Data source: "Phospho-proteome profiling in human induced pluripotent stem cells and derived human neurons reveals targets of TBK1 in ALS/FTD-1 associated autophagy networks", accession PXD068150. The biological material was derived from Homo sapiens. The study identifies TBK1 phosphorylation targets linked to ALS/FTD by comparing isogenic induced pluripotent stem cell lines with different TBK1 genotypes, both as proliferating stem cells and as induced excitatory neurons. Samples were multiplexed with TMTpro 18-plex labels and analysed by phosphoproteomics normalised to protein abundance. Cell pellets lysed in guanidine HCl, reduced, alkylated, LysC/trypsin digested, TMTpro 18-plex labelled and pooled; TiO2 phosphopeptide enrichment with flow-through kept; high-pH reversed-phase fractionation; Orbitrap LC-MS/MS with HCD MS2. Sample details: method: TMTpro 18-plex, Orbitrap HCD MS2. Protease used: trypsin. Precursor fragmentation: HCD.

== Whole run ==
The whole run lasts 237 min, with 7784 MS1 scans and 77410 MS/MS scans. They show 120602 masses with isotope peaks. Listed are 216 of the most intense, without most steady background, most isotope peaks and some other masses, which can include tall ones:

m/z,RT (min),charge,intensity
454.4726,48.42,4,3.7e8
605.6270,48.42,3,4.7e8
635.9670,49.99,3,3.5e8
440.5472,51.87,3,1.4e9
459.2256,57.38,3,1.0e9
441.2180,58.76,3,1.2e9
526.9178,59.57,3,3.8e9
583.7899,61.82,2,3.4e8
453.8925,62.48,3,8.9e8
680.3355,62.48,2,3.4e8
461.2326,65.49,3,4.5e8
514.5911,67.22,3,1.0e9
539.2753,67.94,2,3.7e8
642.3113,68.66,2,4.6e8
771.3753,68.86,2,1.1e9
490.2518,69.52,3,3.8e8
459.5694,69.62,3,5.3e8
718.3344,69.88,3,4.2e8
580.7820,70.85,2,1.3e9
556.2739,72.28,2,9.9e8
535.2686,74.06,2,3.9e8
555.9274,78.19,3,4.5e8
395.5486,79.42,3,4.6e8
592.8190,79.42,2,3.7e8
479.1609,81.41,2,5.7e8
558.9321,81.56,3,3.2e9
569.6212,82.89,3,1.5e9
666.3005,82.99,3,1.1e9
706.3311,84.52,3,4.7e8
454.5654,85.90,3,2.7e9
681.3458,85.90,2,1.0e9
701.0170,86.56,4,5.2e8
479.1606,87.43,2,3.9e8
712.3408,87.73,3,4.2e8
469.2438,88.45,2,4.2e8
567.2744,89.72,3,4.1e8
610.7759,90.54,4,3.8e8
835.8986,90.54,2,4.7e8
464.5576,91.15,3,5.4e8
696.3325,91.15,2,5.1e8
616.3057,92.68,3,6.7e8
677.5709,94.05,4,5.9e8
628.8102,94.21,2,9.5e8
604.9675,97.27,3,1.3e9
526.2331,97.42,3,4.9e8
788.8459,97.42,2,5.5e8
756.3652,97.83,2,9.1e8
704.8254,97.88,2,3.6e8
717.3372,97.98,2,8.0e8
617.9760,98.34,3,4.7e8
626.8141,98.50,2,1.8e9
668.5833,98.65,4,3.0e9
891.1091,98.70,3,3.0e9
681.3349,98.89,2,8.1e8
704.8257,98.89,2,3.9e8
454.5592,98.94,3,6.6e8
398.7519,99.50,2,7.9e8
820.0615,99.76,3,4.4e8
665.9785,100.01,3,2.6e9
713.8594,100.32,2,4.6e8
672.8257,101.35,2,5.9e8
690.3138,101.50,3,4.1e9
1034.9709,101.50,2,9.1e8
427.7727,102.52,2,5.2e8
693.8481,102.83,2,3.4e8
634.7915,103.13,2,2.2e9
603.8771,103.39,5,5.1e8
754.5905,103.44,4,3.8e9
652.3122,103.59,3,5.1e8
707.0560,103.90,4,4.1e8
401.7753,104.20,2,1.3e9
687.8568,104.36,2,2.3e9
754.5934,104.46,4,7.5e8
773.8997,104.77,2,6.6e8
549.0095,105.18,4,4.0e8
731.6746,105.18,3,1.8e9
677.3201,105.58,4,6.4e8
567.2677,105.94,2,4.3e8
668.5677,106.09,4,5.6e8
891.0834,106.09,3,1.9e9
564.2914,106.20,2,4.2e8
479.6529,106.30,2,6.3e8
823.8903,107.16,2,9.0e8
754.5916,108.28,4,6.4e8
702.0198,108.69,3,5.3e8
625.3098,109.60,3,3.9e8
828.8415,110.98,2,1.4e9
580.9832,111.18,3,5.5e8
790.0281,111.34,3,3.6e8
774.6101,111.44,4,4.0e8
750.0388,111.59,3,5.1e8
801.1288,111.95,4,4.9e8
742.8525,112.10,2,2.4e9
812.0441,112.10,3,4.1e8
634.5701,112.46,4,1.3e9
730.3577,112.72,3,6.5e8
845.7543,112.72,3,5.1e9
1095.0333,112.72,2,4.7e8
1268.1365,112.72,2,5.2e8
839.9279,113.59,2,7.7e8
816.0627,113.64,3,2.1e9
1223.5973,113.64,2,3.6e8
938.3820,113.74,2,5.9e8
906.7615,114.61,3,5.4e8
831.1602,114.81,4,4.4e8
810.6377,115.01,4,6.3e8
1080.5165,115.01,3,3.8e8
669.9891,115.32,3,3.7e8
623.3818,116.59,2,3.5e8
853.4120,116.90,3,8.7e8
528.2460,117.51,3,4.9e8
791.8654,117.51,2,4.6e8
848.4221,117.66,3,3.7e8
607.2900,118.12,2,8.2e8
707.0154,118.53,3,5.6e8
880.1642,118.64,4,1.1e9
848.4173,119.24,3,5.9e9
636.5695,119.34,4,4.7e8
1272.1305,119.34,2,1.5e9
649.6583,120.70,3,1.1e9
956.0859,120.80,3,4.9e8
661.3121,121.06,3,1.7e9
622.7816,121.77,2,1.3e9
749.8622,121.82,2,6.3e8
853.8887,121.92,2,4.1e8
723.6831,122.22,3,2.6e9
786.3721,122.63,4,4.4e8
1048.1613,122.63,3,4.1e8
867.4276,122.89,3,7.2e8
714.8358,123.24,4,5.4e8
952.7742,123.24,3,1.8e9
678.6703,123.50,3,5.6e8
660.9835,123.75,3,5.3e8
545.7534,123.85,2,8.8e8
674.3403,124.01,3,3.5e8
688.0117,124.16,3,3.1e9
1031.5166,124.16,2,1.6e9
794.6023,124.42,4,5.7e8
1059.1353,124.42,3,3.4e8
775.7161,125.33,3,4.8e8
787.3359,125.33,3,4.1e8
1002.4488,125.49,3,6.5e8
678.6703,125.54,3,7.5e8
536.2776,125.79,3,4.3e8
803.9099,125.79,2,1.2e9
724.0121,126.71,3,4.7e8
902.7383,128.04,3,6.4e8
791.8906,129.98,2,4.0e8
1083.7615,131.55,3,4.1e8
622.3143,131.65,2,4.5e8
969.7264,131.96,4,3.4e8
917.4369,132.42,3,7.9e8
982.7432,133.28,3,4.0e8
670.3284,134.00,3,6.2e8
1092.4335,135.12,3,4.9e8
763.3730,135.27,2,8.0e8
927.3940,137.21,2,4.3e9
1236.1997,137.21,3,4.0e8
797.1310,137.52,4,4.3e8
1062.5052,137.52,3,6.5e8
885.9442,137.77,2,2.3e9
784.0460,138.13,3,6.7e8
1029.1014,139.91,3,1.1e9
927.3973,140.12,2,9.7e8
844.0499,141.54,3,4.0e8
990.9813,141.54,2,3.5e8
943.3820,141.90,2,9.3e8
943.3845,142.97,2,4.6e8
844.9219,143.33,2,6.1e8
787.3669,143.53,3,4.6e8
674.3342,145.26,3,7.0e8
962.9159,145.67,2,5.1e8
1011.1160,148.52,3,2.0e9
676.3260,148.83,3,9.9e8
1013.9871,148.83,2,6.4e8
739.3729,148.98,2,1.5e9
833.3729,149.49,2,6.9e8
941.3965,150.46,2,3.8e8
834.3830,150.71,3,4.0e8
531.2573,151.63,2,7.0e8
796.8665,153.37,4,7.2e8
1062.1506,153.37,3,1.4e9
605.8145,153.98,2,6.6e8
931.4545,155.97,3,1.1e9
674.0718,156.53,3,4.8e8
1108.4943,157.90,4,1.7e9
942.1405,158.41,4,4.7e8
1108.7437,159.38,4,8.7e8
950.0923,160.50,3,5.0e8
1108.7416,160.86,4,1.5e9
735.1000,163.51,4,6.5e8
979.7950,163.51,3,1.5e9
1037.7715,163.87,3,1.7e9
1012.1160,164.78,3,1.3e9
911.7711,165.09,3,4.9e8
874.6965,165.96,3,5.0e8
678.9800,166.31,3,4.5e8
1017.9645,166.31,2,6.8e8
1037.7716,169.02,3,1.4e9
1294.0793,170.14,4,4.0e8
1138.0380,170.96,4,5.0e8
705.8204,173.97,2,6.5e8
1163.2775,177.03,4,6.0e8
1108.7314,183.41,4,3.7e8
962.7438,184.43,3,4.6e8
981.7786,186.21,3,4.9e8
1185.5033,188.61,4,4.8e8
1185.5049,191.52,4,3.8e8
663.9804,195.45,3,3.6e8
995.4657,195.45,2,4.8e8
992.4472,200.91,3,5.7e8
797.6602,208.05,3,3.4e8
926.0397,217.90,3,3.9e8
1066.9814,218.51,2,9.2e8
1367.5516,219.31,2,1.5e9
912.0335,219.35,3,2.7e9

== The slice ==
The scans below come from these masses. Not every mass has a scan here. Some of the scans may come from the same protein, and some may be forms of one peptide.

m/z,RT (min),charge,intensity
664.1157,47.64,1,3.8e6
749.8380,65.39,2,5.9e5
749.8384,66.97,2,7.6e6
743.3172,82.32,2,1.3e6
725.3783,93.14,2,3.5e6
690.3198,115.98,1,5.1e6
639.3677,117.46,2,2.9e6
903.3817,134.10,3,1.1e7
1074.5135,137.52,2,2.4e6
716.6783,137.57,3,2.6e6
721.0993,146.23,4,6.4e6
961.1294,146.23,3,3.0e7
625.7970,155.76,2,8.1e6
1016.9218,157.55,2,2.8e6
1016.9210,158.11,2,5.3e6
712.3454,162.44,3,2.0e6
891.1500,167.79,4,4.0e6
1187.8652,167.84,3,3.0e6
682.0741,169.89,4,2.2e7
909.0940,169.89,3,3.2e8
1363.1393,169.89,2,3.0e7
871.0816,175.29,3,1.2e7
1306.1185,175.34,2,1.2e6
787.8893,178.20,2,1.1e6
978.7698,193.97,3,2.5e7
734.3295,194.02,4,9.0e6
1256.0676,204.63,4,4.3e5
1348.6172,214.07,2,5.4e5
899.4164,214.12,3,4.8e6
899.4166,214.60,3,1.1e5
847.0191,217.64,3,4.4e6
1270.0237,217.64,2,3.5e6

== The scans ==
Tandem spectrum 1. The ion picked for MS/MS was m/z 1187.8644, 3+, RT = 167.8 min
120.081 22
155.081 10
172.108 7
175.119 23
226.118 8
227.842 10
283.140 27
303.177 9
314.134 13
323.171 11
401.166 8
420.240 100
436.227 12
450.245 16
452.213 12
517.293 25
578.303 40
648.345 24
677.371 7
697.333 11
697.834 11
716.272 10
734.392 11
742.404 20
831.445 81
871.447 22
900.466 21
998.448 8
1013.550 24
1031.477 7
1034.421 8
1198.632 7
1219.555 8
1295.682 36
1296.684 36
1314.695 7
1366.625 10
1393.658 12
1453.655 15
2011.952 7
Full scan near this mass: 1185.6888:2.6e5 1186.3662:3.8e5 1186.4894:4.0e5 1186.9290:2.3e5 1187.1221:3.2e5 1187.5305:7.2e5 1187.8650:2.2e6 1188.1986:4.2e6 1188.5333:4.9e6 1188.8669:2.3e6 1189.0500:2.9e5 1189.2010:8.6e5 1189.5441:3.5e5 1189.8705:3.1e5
Ions assigned: y1 +R = 175.12; y2 +Q = 303.18; y3 +F = 450.25; y4 +Q = 578.30; y5 +V = 677.37; y6 +G = 734.39; y7 +P = 831.45; y8 +S(ph) = 998.45; y12 = 1393.66; y12++ = 697.33; b1 +(tmtpro)-D = 420.24; b2 +P = 517.29; b4 +PQ = 742.40; b5 +E = 871.45; b6 +C(cam) = 1031.48; b8 +ST = 1219.56; b9 +F = 1366.63; b10 +S = 1453.66; y8-H3PO4 = 900.47; y9-H3PO4 = 1013.55; y11-H3PO4 = 1198.63; y12-H3PO4 = 1295.68; y12-H3PO4++ = 648.35; internal PG = 155.08; internal PQ = 226.12; internal PGQ = 283.14; internal PTD = 314.13; internal PPQ = 323.17; internal SPTD = 401.17; internal PPQE = 452.21; immonium F = 120.08; y12++ isotope = 697.83; y12-H3PO4 isotope = 1296.68
Proposed sequence: (tmtpro)-DPPQEC(cam)STFSPTDSGEEPGQLS(ph)PGVQFQR - secure
From: Cyclin-dependent kinase 18 (CDK18, Q07002)

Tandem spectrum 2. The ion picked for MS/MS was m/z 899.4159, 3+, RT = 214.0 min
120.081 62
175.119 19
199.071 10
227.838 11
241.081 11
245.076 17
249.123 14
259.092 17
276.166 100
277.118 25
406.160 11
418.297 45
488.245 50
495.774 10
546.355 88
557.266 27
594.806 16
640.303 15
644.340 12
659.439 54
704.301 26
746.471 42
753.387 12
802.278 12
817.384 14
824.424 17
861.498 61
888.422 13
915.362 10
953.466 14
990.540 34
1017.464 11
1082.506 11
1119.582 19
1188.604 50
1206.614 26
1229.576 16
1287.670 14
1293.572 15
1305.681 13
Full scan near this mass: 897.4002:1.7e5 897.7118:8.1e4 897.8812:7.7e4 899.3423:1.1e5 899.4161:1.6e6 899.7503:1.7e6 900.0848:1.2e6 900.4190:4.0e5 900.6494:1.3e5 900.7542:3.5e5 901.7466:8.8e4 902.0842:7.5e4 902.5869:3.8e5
Ions assigned: y1 +R = 175.12; y2 +T = 276.17; y4 +PD = 488.25; y6 +M(ox)S(ph) = 802.28; y7 +L = 915.36; b1 +(tmtpro)-L = 418.30; b2 +Q = 546.36; b3 +L = 659.44; b4 +S = 746.47; b5 +D = 861.50; b6 +E = 990.54; b7 +E = 1119.58; b8 +S = 1206.61; b9 +V = 1305.68; y5-H3PO4 = 557.27; y6-H3PO4 = 704.30; y7-H3PO4 = 817.38; y8-H3PO4 = 888.42; y9-H3PO4 = 1017.46; y11-H3PO4 = 1293.57; b8-H2O = 1188.60; b9-H2O = 1287.67; internal EE-H2O = 241.08; internal DE = 245.08; internal FE-CO = 249.12; internal EE = 259.09; internal FE = 277.12; internal FEE = 406.16; immonium F = 120.08
Proposed sequence: (tmtpro)-LQLSDEESVFEEALM(ox)S(ph)PDTR - secure
From: Pleckstrin homology-like domain family B member 2 (PHLDB2, Q86SQ0)

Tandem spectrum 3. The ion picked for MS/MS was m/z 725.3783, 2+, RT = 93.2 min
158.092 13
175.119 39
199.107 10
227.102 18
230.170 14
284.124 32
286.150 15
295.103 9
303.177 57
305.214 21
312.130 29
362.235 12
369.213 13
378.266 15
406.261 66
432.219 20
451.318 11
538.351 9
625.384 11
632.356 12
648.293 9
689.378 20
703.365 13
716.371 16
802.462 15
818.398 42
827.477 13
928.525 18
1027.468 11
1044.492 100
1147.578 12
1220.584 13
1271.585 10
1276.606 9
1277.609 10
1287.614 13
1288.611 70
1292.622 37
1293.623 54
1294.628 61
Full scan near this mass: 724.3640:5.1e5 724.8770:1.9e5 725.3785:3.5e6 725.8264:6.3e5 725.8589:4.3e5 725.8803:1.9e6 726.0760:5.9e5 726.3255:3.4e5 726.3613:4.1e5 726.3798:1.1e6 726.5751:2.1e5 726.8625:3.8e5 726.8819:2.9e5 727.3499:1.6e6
Ions assigned: y1 +R = 175.12; y2 +Q = 303.18; y3 +E = 432.22; y5 +SE = 648.29; y7 +GI = 818.40; y9 +PE = 1044.49; b1 +(tmtpro)-T = 406.26; b3 +PE = 632.36; b4 +G = 689.38; b5 +I = 802.46; b8 +SEE = 1147.58; y1-NH3 = 158.09; y2-NH3 = 286.15; y9-NH3 = 1027.47; a1 = 378.27; precursor-H2O++ = 716.37; internal PE-CO = 199.11; internal PE = 227.10; internal PEG = 284.12; tag ion = 305.21
Proposed sequence: (tmtpro)-TPEGISEEQR - secure
From: Pleckstrin homology-like domain family B member 2 (PHLDB2, Q86SQ0)

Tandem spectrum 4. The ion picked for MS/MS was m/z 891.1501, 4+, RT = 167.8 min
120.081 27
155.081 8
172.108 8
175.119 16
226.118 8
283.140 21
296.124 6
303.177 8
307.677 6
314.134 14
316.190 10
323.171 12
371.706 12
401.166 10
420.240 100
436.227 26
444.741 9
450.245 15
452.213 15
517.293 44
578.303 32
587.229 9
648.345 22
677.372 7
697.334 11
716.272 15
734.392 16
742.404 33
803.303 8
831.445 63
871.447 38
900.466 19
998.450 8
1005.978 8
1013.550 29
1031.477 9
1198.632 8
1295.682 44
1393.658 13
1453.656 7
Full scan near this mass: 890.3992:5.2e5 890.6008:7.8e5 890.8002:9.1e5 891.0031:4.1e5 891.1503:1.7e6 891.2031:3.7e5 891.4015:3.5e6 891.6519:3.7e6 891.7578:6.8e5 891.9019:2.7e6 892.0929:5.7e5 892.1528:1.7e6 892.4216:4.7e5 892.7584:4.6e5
The same neutral mass as scan 1, in a different charge state and at about the same time. Recurring here: that scan's y3, y4, y5, y6, y7, y8, y12 and y12++.
Ions assigned: y1 +R = 175.12; y2 +Q = 303.18; y3 +F = 450.25; y4 +Q = 578.30; y5 +V = 677.37; y6 +G = 734.39; y7 +P = 831.45; y8 +S(ph) = 998.45; y12 = 1393.66; y12++ = 697.33; b1 +(tmtpro)-D = 420.24; b2 +P = 517.29; b4 +PQ = 742.40; b5 +E = 871.45; b6 +C(cam) = 1031.48; b10 = 1453.66; y8-H3PO4 = 900.47; y9-H3PO4 = 1013.55; y11-H3PO4 = 1198.63; y12-H3PO4 = 1295.68; y12-H3PO4++ = 648.35; y19-H3PO4++ = 1005.98; internal PG = 155.08; internal PQ = 226.12; internal PGQ = 283.14; internal PTD-H2O = 296.12; internal PTD = 314.13; internal PPQ = 323.17; internal SPTD = 401.17; internal PPQE = 452.21; internal PTDSGE = 587.23; immonium F = 120.08
Proposed sequence: (tmtpro)-DPPQEC(cam)STFSPTDSGEEPGQLS(ph)PGVQFQR - secure
From: Cyclin-dependent kinase 18 (CDK18, Q07002)

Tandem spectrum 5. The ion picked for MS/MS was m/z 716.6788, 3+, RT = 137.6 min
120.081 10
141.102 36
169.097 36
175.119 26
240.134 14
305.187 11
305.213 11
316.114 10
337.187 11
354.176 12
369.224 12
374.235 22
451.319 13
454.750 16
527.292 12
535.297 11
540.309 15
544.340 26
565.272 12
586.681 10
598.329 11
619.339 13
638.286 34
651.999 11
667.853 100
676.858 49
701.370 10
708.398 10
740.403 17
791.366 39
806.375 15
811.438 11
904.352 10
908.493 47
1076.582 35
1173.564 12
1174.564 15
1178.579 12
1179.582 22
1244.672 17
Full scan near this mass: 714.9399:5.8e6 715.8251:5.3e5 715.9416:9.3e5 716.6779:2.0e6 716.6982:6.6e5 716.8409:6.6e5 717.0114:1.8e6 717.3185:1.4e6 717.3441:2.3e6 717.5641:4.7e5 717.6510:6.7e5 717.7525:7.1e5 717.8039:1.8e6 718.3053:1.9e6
Ions assigned: y1 +R = 175.12; y5 = 527.29; y6 +A = 598.33; y8 +AA = 740.40; y9 +A = 811.44; y10 +P = 908.49; y10++ = 454.75; y12 +PA = 1076.58; y14 +PA = 1244.67; b5 = 904.35; b3-H3PO4 = 638.29; b5-H3PO4 = 806.38; internal APA = 240.13; internal PAPA = 337.19; tag ion = 305.21
Proposed sequence: (tmtpro)-S(ph)PS(ph)PAPAPAPAAAAGPPTR - secure
From: Splicing factor, arginine/serine-rich 19 (SCAF1, Q9H7N4)

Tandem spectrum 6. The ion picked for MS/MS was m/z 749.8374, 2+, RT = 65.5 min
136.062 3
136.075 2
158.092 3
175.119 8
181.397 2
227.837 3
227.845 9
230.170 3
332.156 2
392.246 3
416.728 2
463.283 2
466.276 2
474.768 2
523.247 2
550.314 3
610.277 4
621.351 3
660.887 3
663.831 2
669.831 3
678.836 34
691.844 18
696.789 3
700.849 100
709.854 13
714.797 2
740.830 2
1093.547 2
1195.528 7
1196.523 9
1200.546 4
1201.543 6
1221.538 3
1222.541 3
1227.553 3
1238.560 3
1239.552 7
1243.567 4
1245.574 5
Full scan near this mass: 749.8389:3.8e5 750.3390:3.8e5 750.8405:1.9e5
Ions assigned: y1 +R = 175.12; y5 = 523.25; y6 +S = 610.28; b1 +(tmtpro)-S = 392.25; b2 +A = 463.28; b3 +S = 550.31; b4 +A = 621.35; y1-NH3 = 158.09; y3-NH3 = 332.16; precursor-H3PO4++ = 700.85; precursor-H2O++ = 740.83
Proposed sequence: (tmtpro)-SASATS(ph)SSSSSR - uncertain; (tmtpro)-SASAT(ph)SSSSSSR - outside chance
From: Cyclin-dependent kinase 13 (CDK13, Q14004)

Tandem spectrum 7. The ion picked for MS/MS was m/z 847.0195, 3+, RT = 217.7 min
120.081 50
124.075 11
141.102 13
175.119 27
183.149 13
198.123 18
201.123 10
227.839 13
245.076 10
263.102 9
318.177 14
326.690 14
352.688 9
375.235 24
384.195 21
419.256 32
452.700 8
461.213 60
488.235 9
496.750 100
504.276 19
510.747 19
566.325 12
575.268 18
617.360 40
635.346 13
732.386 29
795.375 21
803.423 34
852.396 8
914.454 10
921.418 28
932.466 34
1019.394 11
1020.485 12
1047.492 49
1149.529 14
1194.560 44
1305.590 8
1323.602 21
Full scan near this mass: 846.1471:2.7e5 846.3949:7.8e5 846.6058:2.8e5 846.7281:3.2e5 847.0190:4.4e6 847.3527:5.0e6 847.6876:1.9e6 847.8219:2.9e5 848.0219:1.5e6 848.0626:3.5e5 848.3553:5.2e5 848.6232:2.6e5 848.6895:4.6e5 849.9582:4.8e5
Ions assigned: y1 +R = 175.12; y3 +SL = 375.24; y4 +E = 504.28; y5 +L = 617.36; y6 +D = 732.39; y7 +A = 803.42; y8 +E = 932.47; y9 +D = 1047.49; y10 +F = 1194.56; y11 +E = 1323.60; b1 +(tmtpro)-N = 419.26; b2 +F = 566.33; y8-H2O = 914.45; y11-H2O = 1305.59; b3-H3PO4 = 635.35; b4-H3PO4 = 795.38; b5-H3PO4 = 852.40; b6-H3PO4 = 1019.39; internal SL = 201.12; internal DE = 245.08; internal FD = 263.10; immonium F = 120.08
Proposed sequence: (tmtpro)-NFS(ph)C(cam)GS(ph)VEFDEADLESLR - secure
From: Pleckstrin homology-like domain family B member 2 (PHLDB2, Q86SQ0)

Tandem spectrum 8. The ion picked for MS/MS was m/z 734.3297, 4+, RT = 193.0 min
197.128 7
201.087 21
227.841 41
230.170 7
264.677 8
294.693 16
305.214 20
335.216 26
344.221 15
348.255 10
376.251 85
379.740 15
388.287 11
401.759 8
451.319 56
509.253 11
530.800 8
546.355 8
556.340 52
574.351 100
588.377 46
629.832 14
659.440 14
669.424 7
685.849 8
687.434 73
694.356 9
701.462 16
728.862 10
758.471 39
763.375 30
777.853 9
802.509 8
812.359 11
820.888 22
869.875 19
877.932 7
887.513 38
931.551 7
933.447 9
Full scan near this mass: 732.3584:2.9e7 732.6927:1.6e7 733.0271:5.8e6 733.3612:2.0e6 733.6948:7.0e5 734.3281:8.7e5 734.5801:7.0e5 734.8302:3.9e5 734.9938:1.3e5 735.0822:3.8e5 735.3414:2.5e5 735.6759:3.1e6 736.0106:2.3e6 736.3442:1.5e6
Ions assigned: y1 +K(tmtpro) = 451.32; y2 +H = 588.38; y2++ = 294.69; y3 +L = 701.46; y4 +T = 802.51; y4++ = 401.76; y5 +E = 931.55; y6++ +E = 530.80; b1 +(tmtpro)-A = 376.25; b3 +PT = 574.35; b4 +L = 687.43; b5 +A = 758.47; b6 +E = 887.51; y8-H3PO4++ = 629.83; y9-H3PO4++ = 694.36; y10-H3PO4++ = 777.85; b3-H2O = 556.34; b4-H2O = 669.42; a1 = 348.26; a3 = 546.36; a4 = 659.44; internal AE = 201.09; tag ion = 305.21
Proposed sequence: (tmtpro)-APTLAELDS(ph)S(ph)ES(ph)EEETLHK(tmtpro) - probable
From: Protein spire homolog 1 (SPIRE1, Q08AE8)

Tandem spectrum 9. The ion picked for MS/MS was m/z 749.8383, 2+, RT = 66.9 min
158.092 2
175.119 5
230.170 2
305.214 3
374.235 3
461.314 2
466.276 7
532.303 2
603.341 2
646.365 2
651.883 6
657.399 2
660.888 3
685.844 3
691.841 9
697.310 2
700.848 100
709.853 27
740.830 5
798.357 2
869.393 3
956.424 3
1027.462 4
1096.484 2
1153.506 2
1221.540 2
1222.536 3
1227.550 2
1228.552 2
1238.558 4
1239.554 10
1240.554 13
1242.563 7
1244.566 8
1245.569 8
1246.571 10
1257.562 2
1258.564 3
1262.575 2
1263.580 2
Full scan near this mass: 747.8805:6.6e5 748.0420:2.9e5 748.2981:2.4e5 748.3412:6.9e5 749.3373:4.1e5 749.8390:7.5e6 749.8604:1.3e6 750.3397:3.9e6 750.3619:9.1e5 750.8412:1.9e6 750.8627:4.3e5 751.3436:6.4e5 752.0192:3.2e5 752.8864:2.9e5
Ions assigned: y1 +R = 175.12; y7 = 697.31; y8 +T = 798.36; y9 +A = 869.39; y10 +S = 956.42; y11 +A = 1027.46; y1-NH3 = 158.09; b3-H3PO4 = 532.30; b4-H3PO4 = 603.34; precursor-H3PO4++ = 700.85; precursor-H2O++ = 740.83; tag ion = 305.21
Proposed sequence: (tmtpro)-S(ph)ASATSSSSSSR - secure
From: Cyclin-dependent kinase 13 (CDK13, Q14004)

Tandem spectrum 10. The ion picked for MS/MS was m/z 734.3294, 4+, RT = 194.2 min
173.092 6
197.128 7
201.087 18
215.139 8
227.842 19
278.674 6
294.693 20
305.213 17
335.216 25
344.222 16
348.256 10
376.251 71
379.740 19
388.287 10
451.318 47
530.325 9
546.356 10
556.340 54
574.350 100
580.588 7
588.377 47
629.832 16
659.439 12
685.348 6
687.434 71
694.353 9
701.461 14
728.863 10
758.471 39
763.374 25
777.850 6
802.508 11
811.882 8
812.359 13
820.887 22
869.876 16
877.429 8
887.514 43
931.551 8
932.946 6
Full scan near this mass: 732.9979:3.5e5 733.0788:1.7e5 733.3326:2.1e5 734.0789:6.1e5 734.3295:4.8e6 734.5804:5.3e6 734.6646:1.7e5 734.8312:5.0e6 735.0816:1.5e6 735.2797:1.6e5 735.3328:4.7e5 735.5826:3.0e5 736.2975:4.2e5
Same precursor as scan 8. Recurring here: scan 8's b5, b6, y1, y2, y2++, y3, y4 and y5.
Ions assigned: y1 +K(tmtpro) = 451.32; y2 +H = 588.38; y2++ = 294.69; y3 +L = 701.46; y4 +T = 802.51; y5 +E = 931.55; b1 +(tmtpro)-A = 376.25; b3 +PT = 574.35; b4 +L = 687.43; b5 +A = 758.47; b6 +E = 887.51; y8-H3PO4++ = 629.83; y9-H3PO4++ = 694.35; y10-H3PO4++ = 777.85; b3-H2O = 556.34; a1 = 348.26; a3 = 546.36; a4 = 659.44; internal AE-CO = 173.09; internal TL-H2O = 197.13; internal AE = 201.09; internal TL = 215.14; tag ion = 305.21
Proposed sequence: (tmtpro)-APTLAELDS(ph)S(ph)ES(ph)EEETLHK(tmtpro) - probable
From: Protein spire homolog 1 (SPIRE1, Q08AE8)

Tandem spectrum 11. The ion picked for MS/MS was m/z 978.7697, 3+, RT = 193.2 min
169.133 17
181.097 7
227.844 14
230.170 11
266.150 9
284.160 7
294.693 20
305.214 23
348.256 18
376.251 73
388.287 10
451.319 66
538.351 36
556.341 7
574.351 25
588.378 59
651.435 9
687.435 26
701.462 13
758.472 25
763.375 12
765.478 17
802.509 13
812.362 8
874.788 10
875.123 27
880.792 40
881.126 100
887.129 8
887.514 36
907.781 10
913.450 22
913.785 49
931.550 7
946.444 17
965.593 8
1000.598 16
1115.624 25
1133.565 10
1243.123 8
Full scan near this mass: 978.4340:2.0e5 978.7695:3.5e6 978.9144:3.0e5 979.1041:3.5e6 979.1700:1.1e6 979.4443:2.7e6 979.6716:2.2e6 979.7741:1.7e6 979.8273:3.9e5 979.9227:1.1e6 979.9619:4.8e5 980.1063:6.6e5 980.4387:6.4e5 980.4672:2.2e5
The same neutral mass as scan 10, in a different charge state. The peaks in common include that scan's b5, b6, y1, y2, y2++, y3, y4 and y5.
Ions assigned: y1 +K(tmtpro) = 451.32; y2 +H = 588.38; y2++ = 294.69; y3 +L = 701.46; y4 +T = 802.51; y5 +E = 931.55; b1 +(tmtpro)-A = 376.25; b3 +PT = 574.35; b4 +L = 687.44; b5 +A = 758.47; b6 +E = 887.51; b7 +L = 1000.60; b8 +D = 1115.62; b3-H2O = 556.34; a1 = 348.26; tag ion = 305.21
Proposed sequence: (tmtpro)-APTLAELDS(ph)S(ph)ES(ph)EEETLHK(tmtpro) - probable
From: Protein spire homolog 1 (SPIRE1, Q08AE8)

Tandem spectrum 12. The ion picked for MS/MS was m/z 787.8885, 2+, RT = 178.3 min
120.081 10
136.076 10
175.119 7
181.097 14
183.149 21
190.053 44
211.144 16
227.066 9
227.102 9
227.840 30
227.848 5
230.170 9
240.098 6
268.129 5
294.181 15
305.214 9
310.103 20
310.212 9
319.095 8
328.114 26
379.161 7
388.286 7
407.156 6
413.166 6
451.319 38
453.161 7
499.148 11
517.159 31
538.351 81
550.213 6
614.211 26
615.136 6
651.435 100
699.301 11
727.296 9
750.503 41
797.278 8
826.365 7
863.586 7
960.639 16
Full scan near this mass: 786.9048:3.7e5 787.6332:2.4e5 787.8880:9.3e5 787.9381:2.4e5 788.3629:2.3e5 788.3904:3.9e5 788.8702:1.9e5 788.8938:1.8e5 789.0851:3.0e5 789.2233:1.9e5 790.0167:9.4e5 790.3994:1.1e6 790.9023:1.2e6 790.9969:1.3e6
Ions assigned: y1 +K(tmtpro) = 451.32; y2 +S = 538.35; y3 +I = 651.44; y4 +V = 750.50; y5 +L = 863.59; y6 +P = 960.64; b1 +(ac)-M(ox) = 190.05; b2 +E = 319.10; b4 +DT(ph) = 615.14; b4-H3PO4 = 517.16; b5-H3PO4 = 614.21; b6-H3PO4 = 727.30; b7-H3PO4 = 826.37; internal PL-CO = 183.15; internal PL = 211.14; internal PLV = 310.21; tag ion = 305.21
Proposed sequence: (ac)-M(ox)EDT(ph)PLVISK(tmtpro) - secure
From: Proteasome assembly chaperone 3 (PSMG3, Q9BT73)

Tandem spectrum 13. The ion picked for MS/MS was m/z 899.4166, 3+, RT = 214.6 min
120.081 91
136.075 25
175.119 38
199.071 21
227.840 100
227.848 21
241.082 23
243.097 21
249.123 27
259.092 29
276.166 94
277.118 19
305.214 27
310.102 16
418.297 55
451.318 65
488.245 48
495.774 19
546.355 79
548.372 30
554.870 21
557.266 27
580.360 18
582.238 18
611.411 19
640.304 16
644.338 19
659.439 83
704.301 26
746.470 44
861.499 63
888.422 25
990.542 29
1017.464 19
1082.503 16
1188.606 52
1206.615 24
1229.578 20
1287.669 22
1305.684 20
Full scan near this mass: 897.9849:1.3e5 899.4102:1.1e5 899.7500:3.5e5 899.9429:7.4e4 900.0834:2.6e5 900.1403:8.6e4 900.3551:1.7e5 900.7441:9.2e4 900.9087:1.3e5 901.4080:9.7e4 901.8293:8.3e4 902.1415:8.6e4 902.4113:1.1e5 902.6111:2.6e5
The same precursor as scan 2. Recurring here: that scan's b4, b5, b6, b8, b9, y1, y2 and y4.
Ions assigned: y1 +R = 175.12; y2 +T = 276.17; y4 +PD = 488.25; b1 +(tmtpro)-L = 418.30; b2 +Q = 546.36; b3 +L = 659.44; b4 +S = 746.47; b5 +D = 861.50; b6 +E = 990.54; b8 +ES = 1206.62; b9 +V = 1305.68; y5-H3PO4 = 557.27; y6-H3PO4 = 704.30; y8-H3PO4 = 888.42; y9-H3PO4 = 1017.46; b8-H2O = 1188.61; b9-H2O = 1287.67; internal EE-H2O = 241.08; internal FE-CO = 249.12; internal EE = 259.09; internal FE = 277.12; immonium F = 120.08; tag ion = 305.21
Proposed sequence: (tmtpro)-LQLSDEESVFEEALM(ox)S(ph)PDTR - secure
From: Pleckstrin homology-like domain family B member 2 (PHLDB2, Q86SQ0)

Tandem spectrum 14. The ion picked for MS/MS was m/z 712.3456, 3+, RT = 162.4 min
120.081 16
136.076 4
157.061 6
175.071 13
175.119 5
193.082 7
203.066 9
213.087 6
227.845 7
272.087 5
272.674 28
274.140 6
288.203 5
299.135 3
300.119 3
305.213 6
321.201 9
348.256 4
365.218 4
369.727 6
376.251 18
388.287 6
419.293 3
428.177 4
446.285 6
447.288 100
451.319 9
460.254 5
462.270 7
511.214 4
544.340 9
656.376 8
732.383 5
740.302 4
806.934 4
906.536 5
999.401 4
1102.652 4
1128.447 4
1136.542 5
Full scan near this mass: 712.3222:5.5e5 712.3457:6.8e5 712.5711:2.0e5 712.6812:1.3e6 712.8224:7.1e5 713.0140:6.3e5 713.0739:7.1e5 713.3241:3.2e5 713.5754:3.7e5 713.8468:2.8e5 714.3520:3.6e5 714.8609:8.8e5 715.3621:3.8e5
Ions assigned: y2 +SS = 193.08; b1 +(tmtpro)-A = 376.25; b2 +A = 447.29; b3 +P = 544.34; b7 = 906.54; y2-H2O = 175.07; b9-H3PO4 = 1102.65; a1 = 348.26; a2 = 419.29; internal DS = 203.07; internal PD = 213.09; internal PDS = 300.12; internal PDSQ = 428.18; internal PPPPA = 460.25; tag ion = 305.21
Proposed sequence: (tmtpro)-AAPPPPALT(ph)PDSQTVDSS - uncertain; (tmtpro)-AAPPPPALTPDS(ph)QTVDSS - outside chance; (tmtpro)-AAPPPPALTPDSQT(ph)VDSS - outside chance; (tmtpro)-AAPPPPALTPDSQTVDS(ph)S - outside chance
From: Splicing factor, arginine/serine-rich 19 (SCAF1, Q9H7N4)

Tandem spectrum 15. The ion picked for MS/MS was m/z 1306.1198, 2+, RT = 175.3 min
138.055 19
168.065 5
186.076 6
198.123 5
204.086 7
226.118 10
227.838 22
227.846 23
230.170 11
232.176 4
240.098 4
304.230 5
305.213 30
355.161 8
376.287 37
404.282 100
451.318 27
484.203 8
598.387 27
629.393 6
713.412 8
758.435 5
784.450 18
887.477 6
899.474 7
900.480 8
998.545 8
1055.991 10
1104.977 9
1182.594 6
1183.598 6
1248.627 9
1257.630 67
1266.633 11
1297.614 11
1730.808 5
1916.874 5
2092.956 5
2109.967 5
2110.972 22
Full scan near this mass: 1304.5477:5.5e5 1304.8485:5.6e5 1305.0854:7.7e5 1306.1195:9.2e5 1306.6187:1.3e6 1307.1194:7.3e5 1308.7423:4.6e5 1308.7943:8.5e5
Ions assigned: y1 +K(tmtpro) = 451.32; y2 +F = 598.39; y3 +D = 713.41; y4 +A = 784.45; y5 +D = 899.47; y6 +V = 998.55; b1 +(tmtpro)-V = 404.28; b3 +PQ = 629.39; b4 +E = 758.44; b5 +E = 887.48; y8-H3PO4 = 1182.59; y16-H3PO4 = 2109.97; a1 = 376.29; internal PQ-CO = 198.12; internal PQ = 226.12; internal PQE = 355.16; internal PQEE = 484.20; tag ion = 305.21; y5 isotope = 900.48; y8-H3PO4 isotope = 1183.60
Proposed sequence: (tmtpro)-VPQEESLEDS(ph)DVDADFK(tmtpro) - probable
From: Importin subunit alpha-4 (KPNA3, O00505)

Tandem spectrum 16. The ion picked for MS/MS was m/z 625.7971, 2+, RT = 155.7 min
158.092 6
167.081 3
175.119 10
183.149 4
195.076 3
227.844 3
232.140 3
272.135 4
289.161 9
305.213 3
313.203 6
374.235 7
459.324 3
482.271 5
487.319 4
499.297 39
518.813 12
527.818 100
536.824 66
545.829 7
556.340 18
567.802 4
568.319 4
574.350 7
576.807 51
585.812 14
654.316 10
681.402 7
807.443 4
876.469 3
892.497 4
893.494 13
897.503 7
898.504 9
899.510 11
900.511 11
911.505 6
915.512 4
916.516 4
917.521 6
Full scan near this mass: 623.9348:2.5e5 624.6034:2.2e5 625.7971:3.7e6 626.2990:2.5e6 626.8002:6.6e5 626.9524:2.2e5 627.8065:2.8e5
Ions assigned: y1 +R = 175.12; y2 +G = 232.14; y3 +G = 289.16; y5 +PL = 499.30; y1-NH3 = 158.09; y3-NH3 = 272.14; y5-NH3 = 482.27; y6-H3PO4 = 568.32; y7-H3PO4 = 681.40; b2-H3PO4 = 487.32; b3-H3PO4 = 654.32; precursor-H3PO4++ = 576.81; tag ion = 305.21
Proposed sequence: (tmtpro)-S(ph)LS(ph)PLGGR - secure
From: Cyclin-dependent kinase 13 (CDK13, Q14004)

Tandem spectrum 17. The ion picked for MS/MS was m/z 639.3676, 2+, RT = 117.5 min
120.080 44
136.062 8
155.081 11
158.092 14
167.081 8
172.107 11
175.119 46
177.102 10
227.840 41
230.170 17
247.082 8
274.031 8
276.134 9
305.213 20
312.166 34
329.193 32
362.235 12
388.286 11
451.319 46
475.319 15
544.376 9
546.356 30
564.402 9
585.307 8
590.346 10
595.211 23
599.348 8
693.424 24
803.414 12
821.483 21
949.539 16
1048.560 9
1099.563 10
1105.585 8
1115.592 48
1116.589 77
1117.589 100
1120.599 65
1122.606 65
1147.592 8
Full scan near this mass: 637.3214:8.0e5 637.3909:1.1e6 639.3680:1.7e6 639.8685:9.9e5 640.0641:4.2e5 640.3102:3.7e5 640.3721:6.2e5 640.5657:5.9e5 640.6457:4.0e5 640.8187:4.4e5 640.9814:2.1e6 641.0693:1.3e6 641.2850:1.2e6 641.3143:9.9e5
Ions assigned: y1 +R = 175.12; y3 +PG = 329.19; y5 +QQ = 585.31; y7 +AF = 803.41; b1 +(tmtpro)-G = 362.24; b2 +L = 475.32; b3 +A = 546.36; b4 +F = 693.42; b5 +Q = 821.48; b6 +Q = 949.54; y1-NH3 = 158.09; y3-NH3 = 312.17; immonium F = 120.08; tag ion = 305.21
Proposed sequence: (tmtpro)-GLAFQQPGR - secure
From: Cyclin-dependent kinase 18 (CDK18, Q07002)

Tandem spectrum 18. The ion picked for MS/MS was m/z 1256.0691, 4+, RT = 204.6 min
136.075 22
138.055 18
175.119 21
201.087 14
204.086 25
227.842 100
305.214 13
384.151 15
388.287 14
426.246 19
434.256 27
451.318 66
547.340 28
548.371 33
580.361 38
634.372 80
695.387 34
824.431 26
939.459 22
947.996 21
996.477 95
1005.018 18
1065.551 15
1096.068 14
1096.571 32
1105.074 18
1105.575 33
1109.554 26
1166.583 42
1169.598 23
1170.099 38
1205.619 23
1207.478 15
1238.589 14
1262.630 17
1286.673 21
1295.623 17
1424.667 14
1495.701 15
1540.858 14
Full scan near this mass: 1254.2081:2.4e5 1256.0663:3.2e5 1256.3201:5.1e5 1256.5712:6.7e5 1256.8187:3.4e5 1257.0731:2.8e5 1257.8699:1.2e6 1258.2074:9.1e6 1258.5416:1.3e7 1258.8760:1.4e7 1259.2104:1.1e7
Ions assigned: y1 +K(tmtpro) = 451.32; y2 +E = 580.36; y3 +D = 695.39; y4 +E = 824.43; y5 +D = 939.46; y6 +G = 996.48; y7 +L = 1109.55; y8 +G = 1166.58; y9 +E = 1295.62; y10 +E = 1424.67; y11 +A = 1495.70; b1 +(tmtpro)-E = 434.26; b2 +L = 547.34; b3 +S = 634.37; b14++ = 948.00; b15++ +N = 1005.02; b17++ +TV = 1105.07; b18++ +E = 1169.60; b20++ +AD = 1262.63; b17-H2O++ = 1096.07; b17-NH3++ = 1096.57; internal EA = 201.09; immonium Y = 136.08; tag ion = 305.21; b17++ isotope = 1105.58; b18++ isotope = 1170.10
Proposed sequence: (tmtpro)-ELSPPLEQLIDHM(ox)ANTVEADGS(ph)NDEGYEAAEEGLGDEDEK(tmtpro) - favoured; (tmtpro)-ELSPPLEQLIDHM(ox)ANTVEADGSNDEGY(ph)EAAEEGLGDEDEK(tmtpro) - outside chance
From: Protein spire homolog 1 (SPIRE1, Q08AE8)

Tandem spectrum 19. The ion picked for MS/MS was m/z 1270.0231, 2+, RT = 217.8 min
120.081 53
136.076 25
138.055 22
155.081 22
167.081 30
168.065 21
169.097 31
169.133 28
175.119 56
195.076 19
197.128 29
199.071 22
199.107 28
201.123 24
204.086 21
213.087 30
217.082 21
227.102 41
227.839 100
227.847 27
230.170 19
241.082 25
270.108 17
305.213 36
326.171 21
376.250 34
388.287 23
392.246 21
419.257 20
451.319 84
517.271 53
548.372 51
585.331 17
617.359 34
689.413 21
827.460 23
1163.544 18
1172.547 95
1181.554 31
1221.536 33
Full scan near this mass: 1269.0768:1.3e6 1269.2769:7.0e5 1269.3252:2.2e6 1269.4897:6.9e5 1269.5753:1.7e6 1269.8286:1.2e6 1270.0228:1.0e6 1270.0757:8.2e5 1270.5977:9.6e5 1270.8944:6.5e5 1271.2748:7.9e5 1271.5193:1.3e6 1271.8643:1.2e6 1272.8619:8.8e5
Ions assigned: y1 +R = 175.12; y5 = 617.36; b1 +(tmtpro)-N = 419.26; immonium F = 120.08; tag ion = 305.21
Proposed sequence: (tmtpro)-NFS(ph)C(cam)GS(ph)VEFDEADLESLR - uncertain; (tmtpro)-NFS(ph)C(cam)GSVEFDEADLES(ph)LR - outside chance
From: Pleckstrin homology-like domain family B member 2 (PHLDB2, Q86SQ0), if the peptide is right

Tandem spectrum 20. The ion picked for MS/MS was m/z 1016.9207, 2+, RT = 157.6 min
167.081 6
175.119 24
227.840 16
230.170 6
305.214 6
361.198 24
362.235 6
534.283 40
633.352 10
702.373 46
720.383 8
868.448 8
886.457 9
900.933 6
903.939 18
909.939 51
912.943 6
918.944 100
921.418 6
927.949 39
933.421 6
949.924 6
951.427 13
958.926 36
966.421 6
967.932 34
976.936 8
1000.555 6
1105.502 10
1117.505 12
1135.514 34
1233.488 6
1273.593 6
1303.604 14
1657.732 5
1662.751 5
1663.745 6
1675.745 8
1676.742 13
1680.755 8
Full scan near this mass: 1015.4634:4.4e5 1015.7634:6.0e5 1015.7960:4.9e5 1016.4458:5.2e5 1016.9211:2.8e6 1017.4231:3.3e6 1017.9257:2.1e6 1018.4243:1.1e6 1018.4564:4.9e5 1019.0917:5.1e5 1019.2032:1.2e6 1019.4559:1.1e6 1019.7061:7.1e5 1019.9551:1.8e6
Ions assigned: y1 +R = 175.12; y2 +W = 361.20; y10 = 1233.49; b1 +(tmtpro)-G = 362.24; b3 +GD = 534.28; b4 +V = 633.35; y8-H3PO4 = 951.43; y10-H3PO4 = 1135.51; b5-H3PO4 = 702.37; b7-H3PO4 = 886.46; b7-H2O = 966.42; precursor-H3PO4++ = 967.93; tag ion = 305.21
Proposed sequence: (tmtpro)-GGDVS(ph)PSPYSSSS(ph)WR - uncertain; (tmtpro)-GGDVS(ph)PSPYS(ph)SSSWR - outside chance; (tmtpro)-GGDVS(ph)PSPYSS(ph)SSWR - outside chance; (tmtpro)-GGDVS(ph)PSPYSSS(ph)SWR - outside chance
From: Cyclin-dependent kinase 13 (CDK13, Q14004)

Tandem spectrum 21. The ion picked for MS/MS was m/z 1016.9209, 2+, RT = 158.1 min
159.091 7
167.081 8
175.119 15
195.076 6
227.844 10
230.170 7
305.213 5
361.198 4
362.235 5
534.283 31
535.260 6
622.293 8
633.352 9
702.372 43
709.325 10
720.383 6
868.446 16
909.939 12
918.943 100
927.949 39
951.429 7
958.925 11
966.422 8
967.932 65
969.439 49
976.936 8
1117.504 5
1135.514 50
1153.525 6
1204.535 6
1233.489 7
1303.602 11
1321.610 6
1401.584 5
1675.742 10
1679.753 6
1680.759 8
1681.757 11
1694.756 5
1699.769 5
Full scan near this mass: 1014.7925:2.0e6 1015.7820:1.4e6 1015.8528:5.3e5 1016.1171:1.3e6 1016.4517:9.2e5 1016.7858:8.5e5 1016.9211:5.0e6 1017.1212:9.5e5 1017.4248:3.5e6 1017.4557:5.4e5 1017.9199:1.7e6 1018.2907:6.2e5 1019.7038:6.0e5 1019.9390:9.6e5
Ions assigned: y1 +R = 175.12; y2 +W = 361.20; y4 +SS = 535.26; y5 +S = 622.29; y6 +S = 709.33; y8 +PY = 969.44; y10 +PS(ph) = 1233.49; b1 +(tmtpro)-G = 362.24; b3 +GD = 534.28; b4 +V = 633.35; y8-H2O = 951.43; y10-H3PO4 = 1135.51; y12-H3PO4 = 1401.58; b5-H3PO4 = 702.37; b7-H3PO4 = 966.42; precursor-H3PO4++ = 967.93; immonium W = 159.09; tag ion = 305.21
Proposed sequence: (tmtpro)-GGDVS(ph)PS(ph)PYSSSSWR - secure
From: Cyclin-dependent kinase 13 (CDK13, Q14004)

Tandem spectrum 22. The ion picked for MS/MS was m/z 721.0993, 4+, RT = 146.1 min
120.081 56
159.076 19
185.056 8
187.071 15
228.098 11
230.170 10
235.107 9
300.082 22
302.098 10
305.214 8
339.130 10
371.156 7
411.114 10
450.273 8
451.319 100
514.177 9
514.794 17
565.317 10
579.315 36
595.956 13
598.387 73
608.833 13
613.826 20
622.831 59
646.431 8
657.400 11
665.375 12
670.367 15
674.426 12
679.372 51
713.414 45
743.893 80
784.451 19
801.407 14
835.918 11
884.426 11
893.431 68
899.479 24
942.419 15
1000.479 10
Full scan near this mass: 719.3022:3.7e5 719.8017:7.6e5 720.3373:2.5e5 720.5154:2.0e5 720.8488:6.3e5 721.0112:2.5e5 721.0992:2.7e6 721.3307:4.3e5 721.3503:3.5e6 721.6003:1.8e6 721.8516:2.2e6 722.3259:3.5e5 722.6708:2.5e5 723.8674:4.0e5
Compared with scan 15, this peptide measures about 270.14 Da heavier. The peaks in common include scan 15's y1, y2, y3, y4 and y5. Moved by the same mass: that scan's b1 to 674.43 (b3 here).
Ions assigned: y1 +K(tmtpro) = 451.32; y2 +F = 598.39; y3 +D = 713.41; y4 +A = 784.45; y5 +D = 899.48; b3 +(tmtpro)-RNV = 674.43; b5++ +PQ = 450.27; b6++ +E = 514.79; b7++ +E = 579.32; b8++ +S = 622.83; b9++ +L = 679.37; b10++ +E = 743.89; b11++ +D = 801.41; b13++ +S(ph)D = 942.42; b3-NH3 = 657.40; b8-H2O++ = 613.83; b9-H2O++ = 670.37; b12-H3PO4++ = 835.92; b13-H3PO4++ = 893.43; b15-H3PO4++ = 1000.48; a3 = 646.43; internal DA-CO = 159.08; internal DA = 187.07; internal DAD = 302.10; immonium F = 120.08; tag ion = 305.21
Proposed sequence: (tmtpro)-RNVPQEESLEDS(ph)DVDADFK(tmtpro) - secure
From: Importin subunit alpha-4 (KPNA3, O00505)

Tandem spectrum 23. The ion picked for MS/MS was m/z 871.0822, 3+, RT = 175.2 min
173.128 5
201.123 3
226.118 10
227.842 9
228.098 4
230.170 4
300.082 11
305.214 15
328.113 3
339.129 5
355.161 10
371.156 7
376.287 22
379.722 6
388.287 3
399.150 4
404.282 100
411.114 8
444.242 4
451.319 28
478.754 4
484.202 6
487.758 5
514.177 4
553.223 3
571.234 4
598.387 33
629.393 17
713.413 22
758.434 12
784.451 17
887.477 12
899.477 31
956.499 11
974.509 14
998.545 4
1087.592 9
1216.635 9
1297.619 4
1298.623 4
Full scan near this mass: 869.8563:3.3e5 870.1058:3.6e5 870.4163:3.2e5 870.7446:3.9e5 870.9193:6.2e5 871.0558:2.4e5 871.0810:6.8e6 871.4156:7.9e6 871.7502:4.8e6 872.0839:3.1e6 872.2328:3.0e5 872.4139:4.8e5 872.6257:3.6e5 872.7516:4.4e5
Same neutral mass as scan 15, at another charge and at about the same time. Shared peaks include that scan's b4, b5, y1, y2, y3, y4, y5 and y6.
Ions assigned: y1 +K(tmtpro) = 451.32; y2 +F = 598.39; y3 +D = 713.41; y4 +A = 784.45; y5 +D = 899.48; y6 +V = 998.55; b1 +(tmtpro)-V = 404.28; b3 +PQ = 629.39; b4 +E = 758.43; b5 +E = 887.48; b6 +S = 974.51; b7 +L = 1087.59; b8 +E = 1216.64; y9-H3PO4 = 1297.62; b6-H2O = 956.50; a1 = 376.29; internal SL-CO = 173.13; internal SL = 201.12; internal PQ = 226.12; internal PQE = 355.16; internal PQEE = 484.20; internal PQEES = 571.23; tag ion = 305.21; y9-H3PO4 isotope = 1298.62
Proposed sequence: (tmtpro)-VPQEESLEDS(ph)DVDADFK(tmtpro) - secure
From: Importin subunit alpha-4 (KPNA3, O00505)

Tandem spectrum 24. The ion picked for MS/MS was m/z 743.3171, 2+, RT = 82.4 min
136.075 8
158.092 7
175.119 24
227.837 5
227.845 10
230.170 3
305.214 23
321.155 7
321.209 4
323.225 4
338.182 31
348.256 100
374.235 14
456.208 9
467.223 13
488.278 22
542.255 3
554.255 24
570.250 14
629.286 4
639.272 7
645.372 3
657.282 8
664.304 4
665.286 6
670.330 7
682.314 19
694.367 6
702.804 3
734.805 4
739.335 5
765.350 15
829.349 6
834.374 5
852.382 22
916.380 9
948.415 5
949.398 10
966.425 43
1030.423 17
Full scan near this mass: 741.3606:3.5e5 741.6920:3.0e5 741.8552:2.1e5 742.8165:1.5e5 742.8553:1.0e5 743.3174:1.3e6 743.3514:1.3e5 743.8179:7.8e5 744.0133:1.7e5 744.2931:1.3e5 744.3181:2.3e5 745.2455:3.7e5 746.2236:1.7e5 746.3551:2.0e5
Ions assigned: y1 +R = 175.12; y2 +Y = 338.18; y3 +E = 467.22; y4 +S = 554.26; y5 +Q = 682.31; y6 +M(ox) = 829.35; y7 +S = 916.38; y8 +N = 1030.42; b1 +(tmtpro)-C(triox) = 456.21; b2 +N = 570.25; b3 +S = 657.28; y1-NH3 = 158.09; y2-NH3 = 321.16; y5-H2O = 664.30; y5-NH3 = 665.29; y6-CH4SO = 765.35; y7-CH4SO = 852.38; y8-CH4SO = 966.43; b3-H2O = 639.27; a2 = 542.26; a3 = 629.29; precursor-NH3++ = 734.81; immonium Y = 136.08; tag ion = 305.21
Proposed sequence: (tmtpro)-C(triox)NSM(ox)QSEYR - probable
From: Syntaxin-4 (STX4, Q12846)

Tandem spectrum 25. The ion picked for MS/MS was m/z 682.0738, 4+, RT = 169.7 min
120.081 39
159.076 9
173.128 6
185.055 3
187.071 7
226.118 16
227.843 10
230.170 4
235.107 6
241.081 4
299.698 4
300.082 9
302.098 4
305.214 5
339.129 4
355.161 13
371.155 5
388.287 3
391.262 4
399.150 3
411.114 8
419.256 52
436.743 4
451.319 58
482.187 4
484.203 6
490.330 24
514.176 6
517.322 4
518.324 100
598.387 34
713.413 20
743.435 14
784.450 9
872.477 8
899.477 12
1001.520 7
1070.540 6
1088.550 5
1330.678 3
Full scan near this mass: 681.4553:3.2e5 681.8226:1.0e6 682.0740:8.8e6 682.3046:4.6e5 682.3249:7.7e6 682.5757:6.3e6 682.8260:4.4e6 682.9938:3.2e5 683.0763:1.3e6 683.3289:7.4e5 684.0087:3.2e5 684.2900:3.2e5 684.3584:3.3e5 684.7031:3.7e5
Relative to scan 15, the neutral mass is about 114.04 Da heavier. The peaks in common include that scan's y1, y2, y3, y4 and y5. Moved by the same mass: that scan's b1 to 518.32 (b2 here), b3 to 743.44 (b4 here), b4 to 872.48 (b5 here), b5 to 1001.52 (b6 here).
Ions assigned: y1 +K(tmtpro) = 451.32; y2 +F = 598.39; y2++ = 299.70; y3 +D = 713.41; y4 +A = 784.45; y5 +D = 899.48; b1 +(tmtpro)-N = 419.26; b2 +V = 518.32; b4 +PQ = 743.44; b5 +E = 872.48; b6 +E = 1001.52; b7 +S = 1088.55; b9 +LE = 1330.68; b7-H2O = 1070.54; a1 = 391.26; a2 = 490.33; internal DA-CO = 159.08; internal DA = 187.07; internal PQ = 226.12; internal DAD = 302.10; internal PQE = 355.16; internal PQEE = 484.20; immonium F = 120.08; tag ion = 305.21
Proposed sequence: (tmtpro)-NVPQEESLEDS(ph)DVDADFK(tmtpro) - probable
From: Importin subunit alpha-4 (KPNA3, O00505)

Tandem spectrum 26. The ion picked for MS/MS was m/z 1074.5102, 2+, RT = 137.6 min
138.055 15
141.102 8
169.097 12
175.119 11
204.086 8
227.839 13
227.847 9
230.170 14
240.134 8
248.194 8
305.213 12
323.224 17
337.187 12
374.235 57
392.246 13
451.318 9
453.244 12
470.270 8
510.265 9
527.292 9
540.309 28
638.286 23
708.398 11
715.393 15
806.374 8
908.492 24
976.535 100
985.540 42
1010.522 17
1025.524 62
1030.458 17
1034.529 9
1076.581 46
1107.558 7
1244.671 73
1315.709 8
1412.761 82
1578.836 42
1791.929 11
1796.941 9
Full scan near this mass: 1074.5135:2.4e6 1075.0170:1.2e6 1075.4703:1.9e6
Same neutral mass as scan 5, in a different charge state and at about the same time. Shared peaks include that scan's y1, y5, y10, y12 and y14.
Ions assigned: y1 +R = 175.12; y4 +PPT = 470.27; y5 +G = 527.29; y10 = 908.49; y12 +PA = 1076.58; y14 +PA = 1244.67; y15 +A = 1315.71; y16 +P = 1412.76; y4-NH3 = 453.24; y5-NH3 = 510.27; y18-H3PO4 = 1578.84; b3-H3PO4 = 638.29; b5-H3PO4 = 806.37; precursor-H3PO4++ = 1025.52; internal PA-CO = 141.10; internal PA = 169.10; internal APA = 240.13; internal PAPA = 337.19; tag ion = 305.21
Proposed sequence: (tmtpro)-S(ph)PS(ph)PAPAPAPAAAAGPPTR - secure
From: Splicing factor, arginine/serine-rich 19 (SCAF1, Q9H7N4)

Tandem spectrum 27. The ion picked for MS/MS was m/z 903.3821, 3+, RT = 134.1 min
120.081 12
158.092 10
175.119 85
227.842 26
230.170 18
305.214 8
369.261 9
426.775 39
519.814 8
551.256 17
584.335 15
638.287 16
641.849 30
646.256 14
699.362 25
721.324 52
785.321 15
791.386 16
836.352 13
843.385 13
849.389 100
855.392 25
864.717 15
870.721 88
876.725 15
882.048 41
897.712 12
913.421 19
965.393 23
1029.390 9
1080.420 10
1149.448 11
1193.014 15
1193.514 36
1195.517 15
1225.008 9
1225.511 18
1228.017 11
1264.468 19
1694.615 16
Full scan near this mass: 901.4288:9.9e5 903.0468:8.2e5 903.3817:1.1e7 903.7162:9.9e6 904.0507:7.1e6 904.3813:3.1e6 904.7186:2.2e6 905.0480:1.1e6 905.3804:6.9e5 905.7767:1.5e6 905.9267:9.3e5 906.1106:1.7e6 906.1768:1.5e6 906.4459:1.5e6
Ions assigned: y1 +R = 175.12; y4 +NFD = 551.26; y5 +S = 638.29; y6 +M(ox) = 785.32; y8 +ED = 1029.39; b1++ +(tmtpro)-K(tmtpro) = 369.26; b2++ +D = 426.78; b3++ +W = 519.81; b4++ +E = 584.34; b5++ +D = 641.85; b6++ +D = 699.36; y1-NH3 = 158.09; y6-CH4SO = 721.32; y7-CH4SO = 836.35; y8-CH4SO = 965.39; y9-CH4SO = 1080.42; b8-H3PO4++ = 791.39; b10-H3PO4++ = 913.42; precursor-H3PO4+++ = 870.72; precursor-CH4SO+++ = 882.05; precursor-NH3+++ = 897.71; immonium F = 120.08; tag ion = 305.21
Proposed sequence: (tmtpro)-K(tmtpro)DWEDDS(ph)DEDM(ox)SNFDR - secure
From: Prostaglandin E synthase 3 (PTGES3, Q15185)

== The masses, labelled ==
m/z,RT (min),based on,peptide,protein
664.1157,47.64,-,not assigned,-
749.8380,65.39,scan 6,(tmtpro)-SASATS(ph)SSSSSR (site uncertain),CDK13
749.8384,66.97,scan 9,(tmtpro)-S(ph)ASATSSSSSSR,CDK13
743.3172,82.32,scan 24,(tmtpro)-C(triox)NSM(ox)QSEYR,STX4
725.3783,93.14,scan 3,(tmtpro)-TPEGISEEQR,PHLDB2
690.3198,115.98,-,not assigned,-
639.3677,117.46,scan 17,(tmtpro)-GLAFQQPGR,CDK18
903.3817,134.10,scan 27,(tmtpro)-K(tmtpro)DWEDDS(ph)DEDM(ox)SNFDR,PTGES3
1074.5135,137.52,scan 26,(tmtpro)-S(ph)PS(ph)PAPAPAPAAAAGPPTR,SCAF1
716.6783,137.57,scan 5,(tmtpro)-S(ph)PS(ph)PAPAPAPAAAAGPPTR,SCAF1
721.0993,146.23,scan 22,(tmtpro)-RNVPQEESLEDS(ph)DVDADFK(tmtpro),KPNA3
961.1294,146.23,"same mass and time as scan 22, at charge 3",(tmtpro)-RNVPQEESLEDS(ph)DVDADFK(tmtpro),KPNA3
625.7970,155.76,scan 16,(tmtpro)-S(ph)LS(ph)PLGGR,CDK13
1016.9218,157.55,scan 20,(tmtpro)-GGDVS(ph)PSPYSSSS(ph)WR (site uncertain),CDK13
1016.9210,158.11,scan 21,(tmtpro)-GGDVS(ph)PS(ph)PYSSSSWR,CDK13
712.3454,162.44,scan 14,(tmtpro)-AAPPPPALT(ph)PDSQTVDSS (site uncertain),SCAF1
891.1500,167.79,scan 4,(tmtpro)-DPPQEC(cam)STFSPTDSGEEPGQLS(ph)PGVQFQR,CDK18
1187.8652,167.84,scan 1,(tmtpro)-DPPQEC(cam)STFSPTDSGEEPGQLS(ph)PGVQFQR,CDK18
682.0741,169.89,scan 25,(tmtpro)-NVPQEESLEDS(ph)DVDADFK(tmtpro),KPNA3
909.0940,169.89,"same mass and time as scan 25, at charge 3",(tmtpro)-NVPQEESLEDS(ph)DVDADFK(tmtpro),KPNA3
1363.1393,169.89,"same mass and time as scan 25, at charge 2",(tmtpro)-NVPQEESLEDS(ph)DVDADFK(tmtpro),KPNA3
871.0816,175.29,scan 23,(tmtpro)-VPQEESLEDS(ph)DVDADFK(tmtpro),KPNA3
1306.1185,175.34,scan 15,(tmtpro)-VPQEESLEDS(ph)DVDADFK(tmtpro),KPNA3
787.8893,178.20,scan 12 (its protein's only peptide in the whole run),(ac)-M(ox)EDT(ph)PLVISK(tmtpro),PSMG3 (rests on one peptide)
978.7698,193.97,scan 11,(tmtpro)-APTLAELDS(ph)S(ph)ES(ph)EEETLHK(tmtpro),SPIRE1
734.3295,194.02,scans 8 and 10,(tmtpro)-APTLAELDS(ph)S(ph)ES(ph)EEETLHK(tmtpro),SPIRE1
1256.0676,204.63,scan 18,(tmtpro)-ELSPPLEQLIDHM(ox)ANTVEADGS(ph)NDEGYEAAEEGLGDEDEK(tmtpro) (site uncertain),SPIRE1
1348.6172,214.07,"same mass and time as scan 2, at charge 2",(tmtpro)-LQLSDEESVFEEALM(ox)S(ph)PDTR,PHLDB2
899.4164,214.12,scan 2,(tmtpro)-LQLSDEESVFEEALM(ox)S(ph)PDTR,PHLDB2
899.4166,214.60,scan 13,(tmtpro)-LQLSDEESVFEEALM(ox)S(ph)PDTR,PHLDB2
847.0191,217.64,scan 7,(tmtpro)-NFS(ph)C(cam)GS(ph)VEFDEADLESLR,PHLDB2
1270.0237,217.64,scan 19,(tmtpro)-NFS(ph)C(cam)GS(ph)VEFDEADLESLR (only a guess),"PHLDB2, if the peptide is right"

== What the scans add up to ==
- Scans 1, 4 and 17: 2 peptides of Cyclin-dependent kinase 18 (CDK18, Q07002). These scans cover residues 53-81 and 457-465 of its 474 residues.
- Scans 2, 3, 7 and 13: 3 peptides of Pleckstrin homology-like domain family B member 2 (PHLDB2, Q86SQ0). These scans cover residues 382-399, 486-505 and 574-583 of its 1253 residues. Scan 19 may belong here too.
- Scans 5, 14 and 26: 2 peptides of Splicing factor, arginine/serine-rich 19 (SCAF1, Q9H7N4). These scans cover residues 498-516 and 981-998 of its 1312 residues.
- Scans 6, 9, 16, 20 and 21: 3 peptides of Cyclin-dependent kinase 13 (CDK13, Q14004). These scans cover residues 260-271, 315-322 and 379-393 of its 1512 residues.
- Scans 8, 10, 11 and 18: 2 peptides of Protein spire homolog 1 (SPIRE1, Q08AE8). These scans cover residues 148-187 and 456-474 of its 756 residues.
- Scans 15, 22, 23 and 25: 3 peptides of Importin subunit alpha-4 (KPNA3, O00505). These scans cover residues 49-67 of its 521 residues.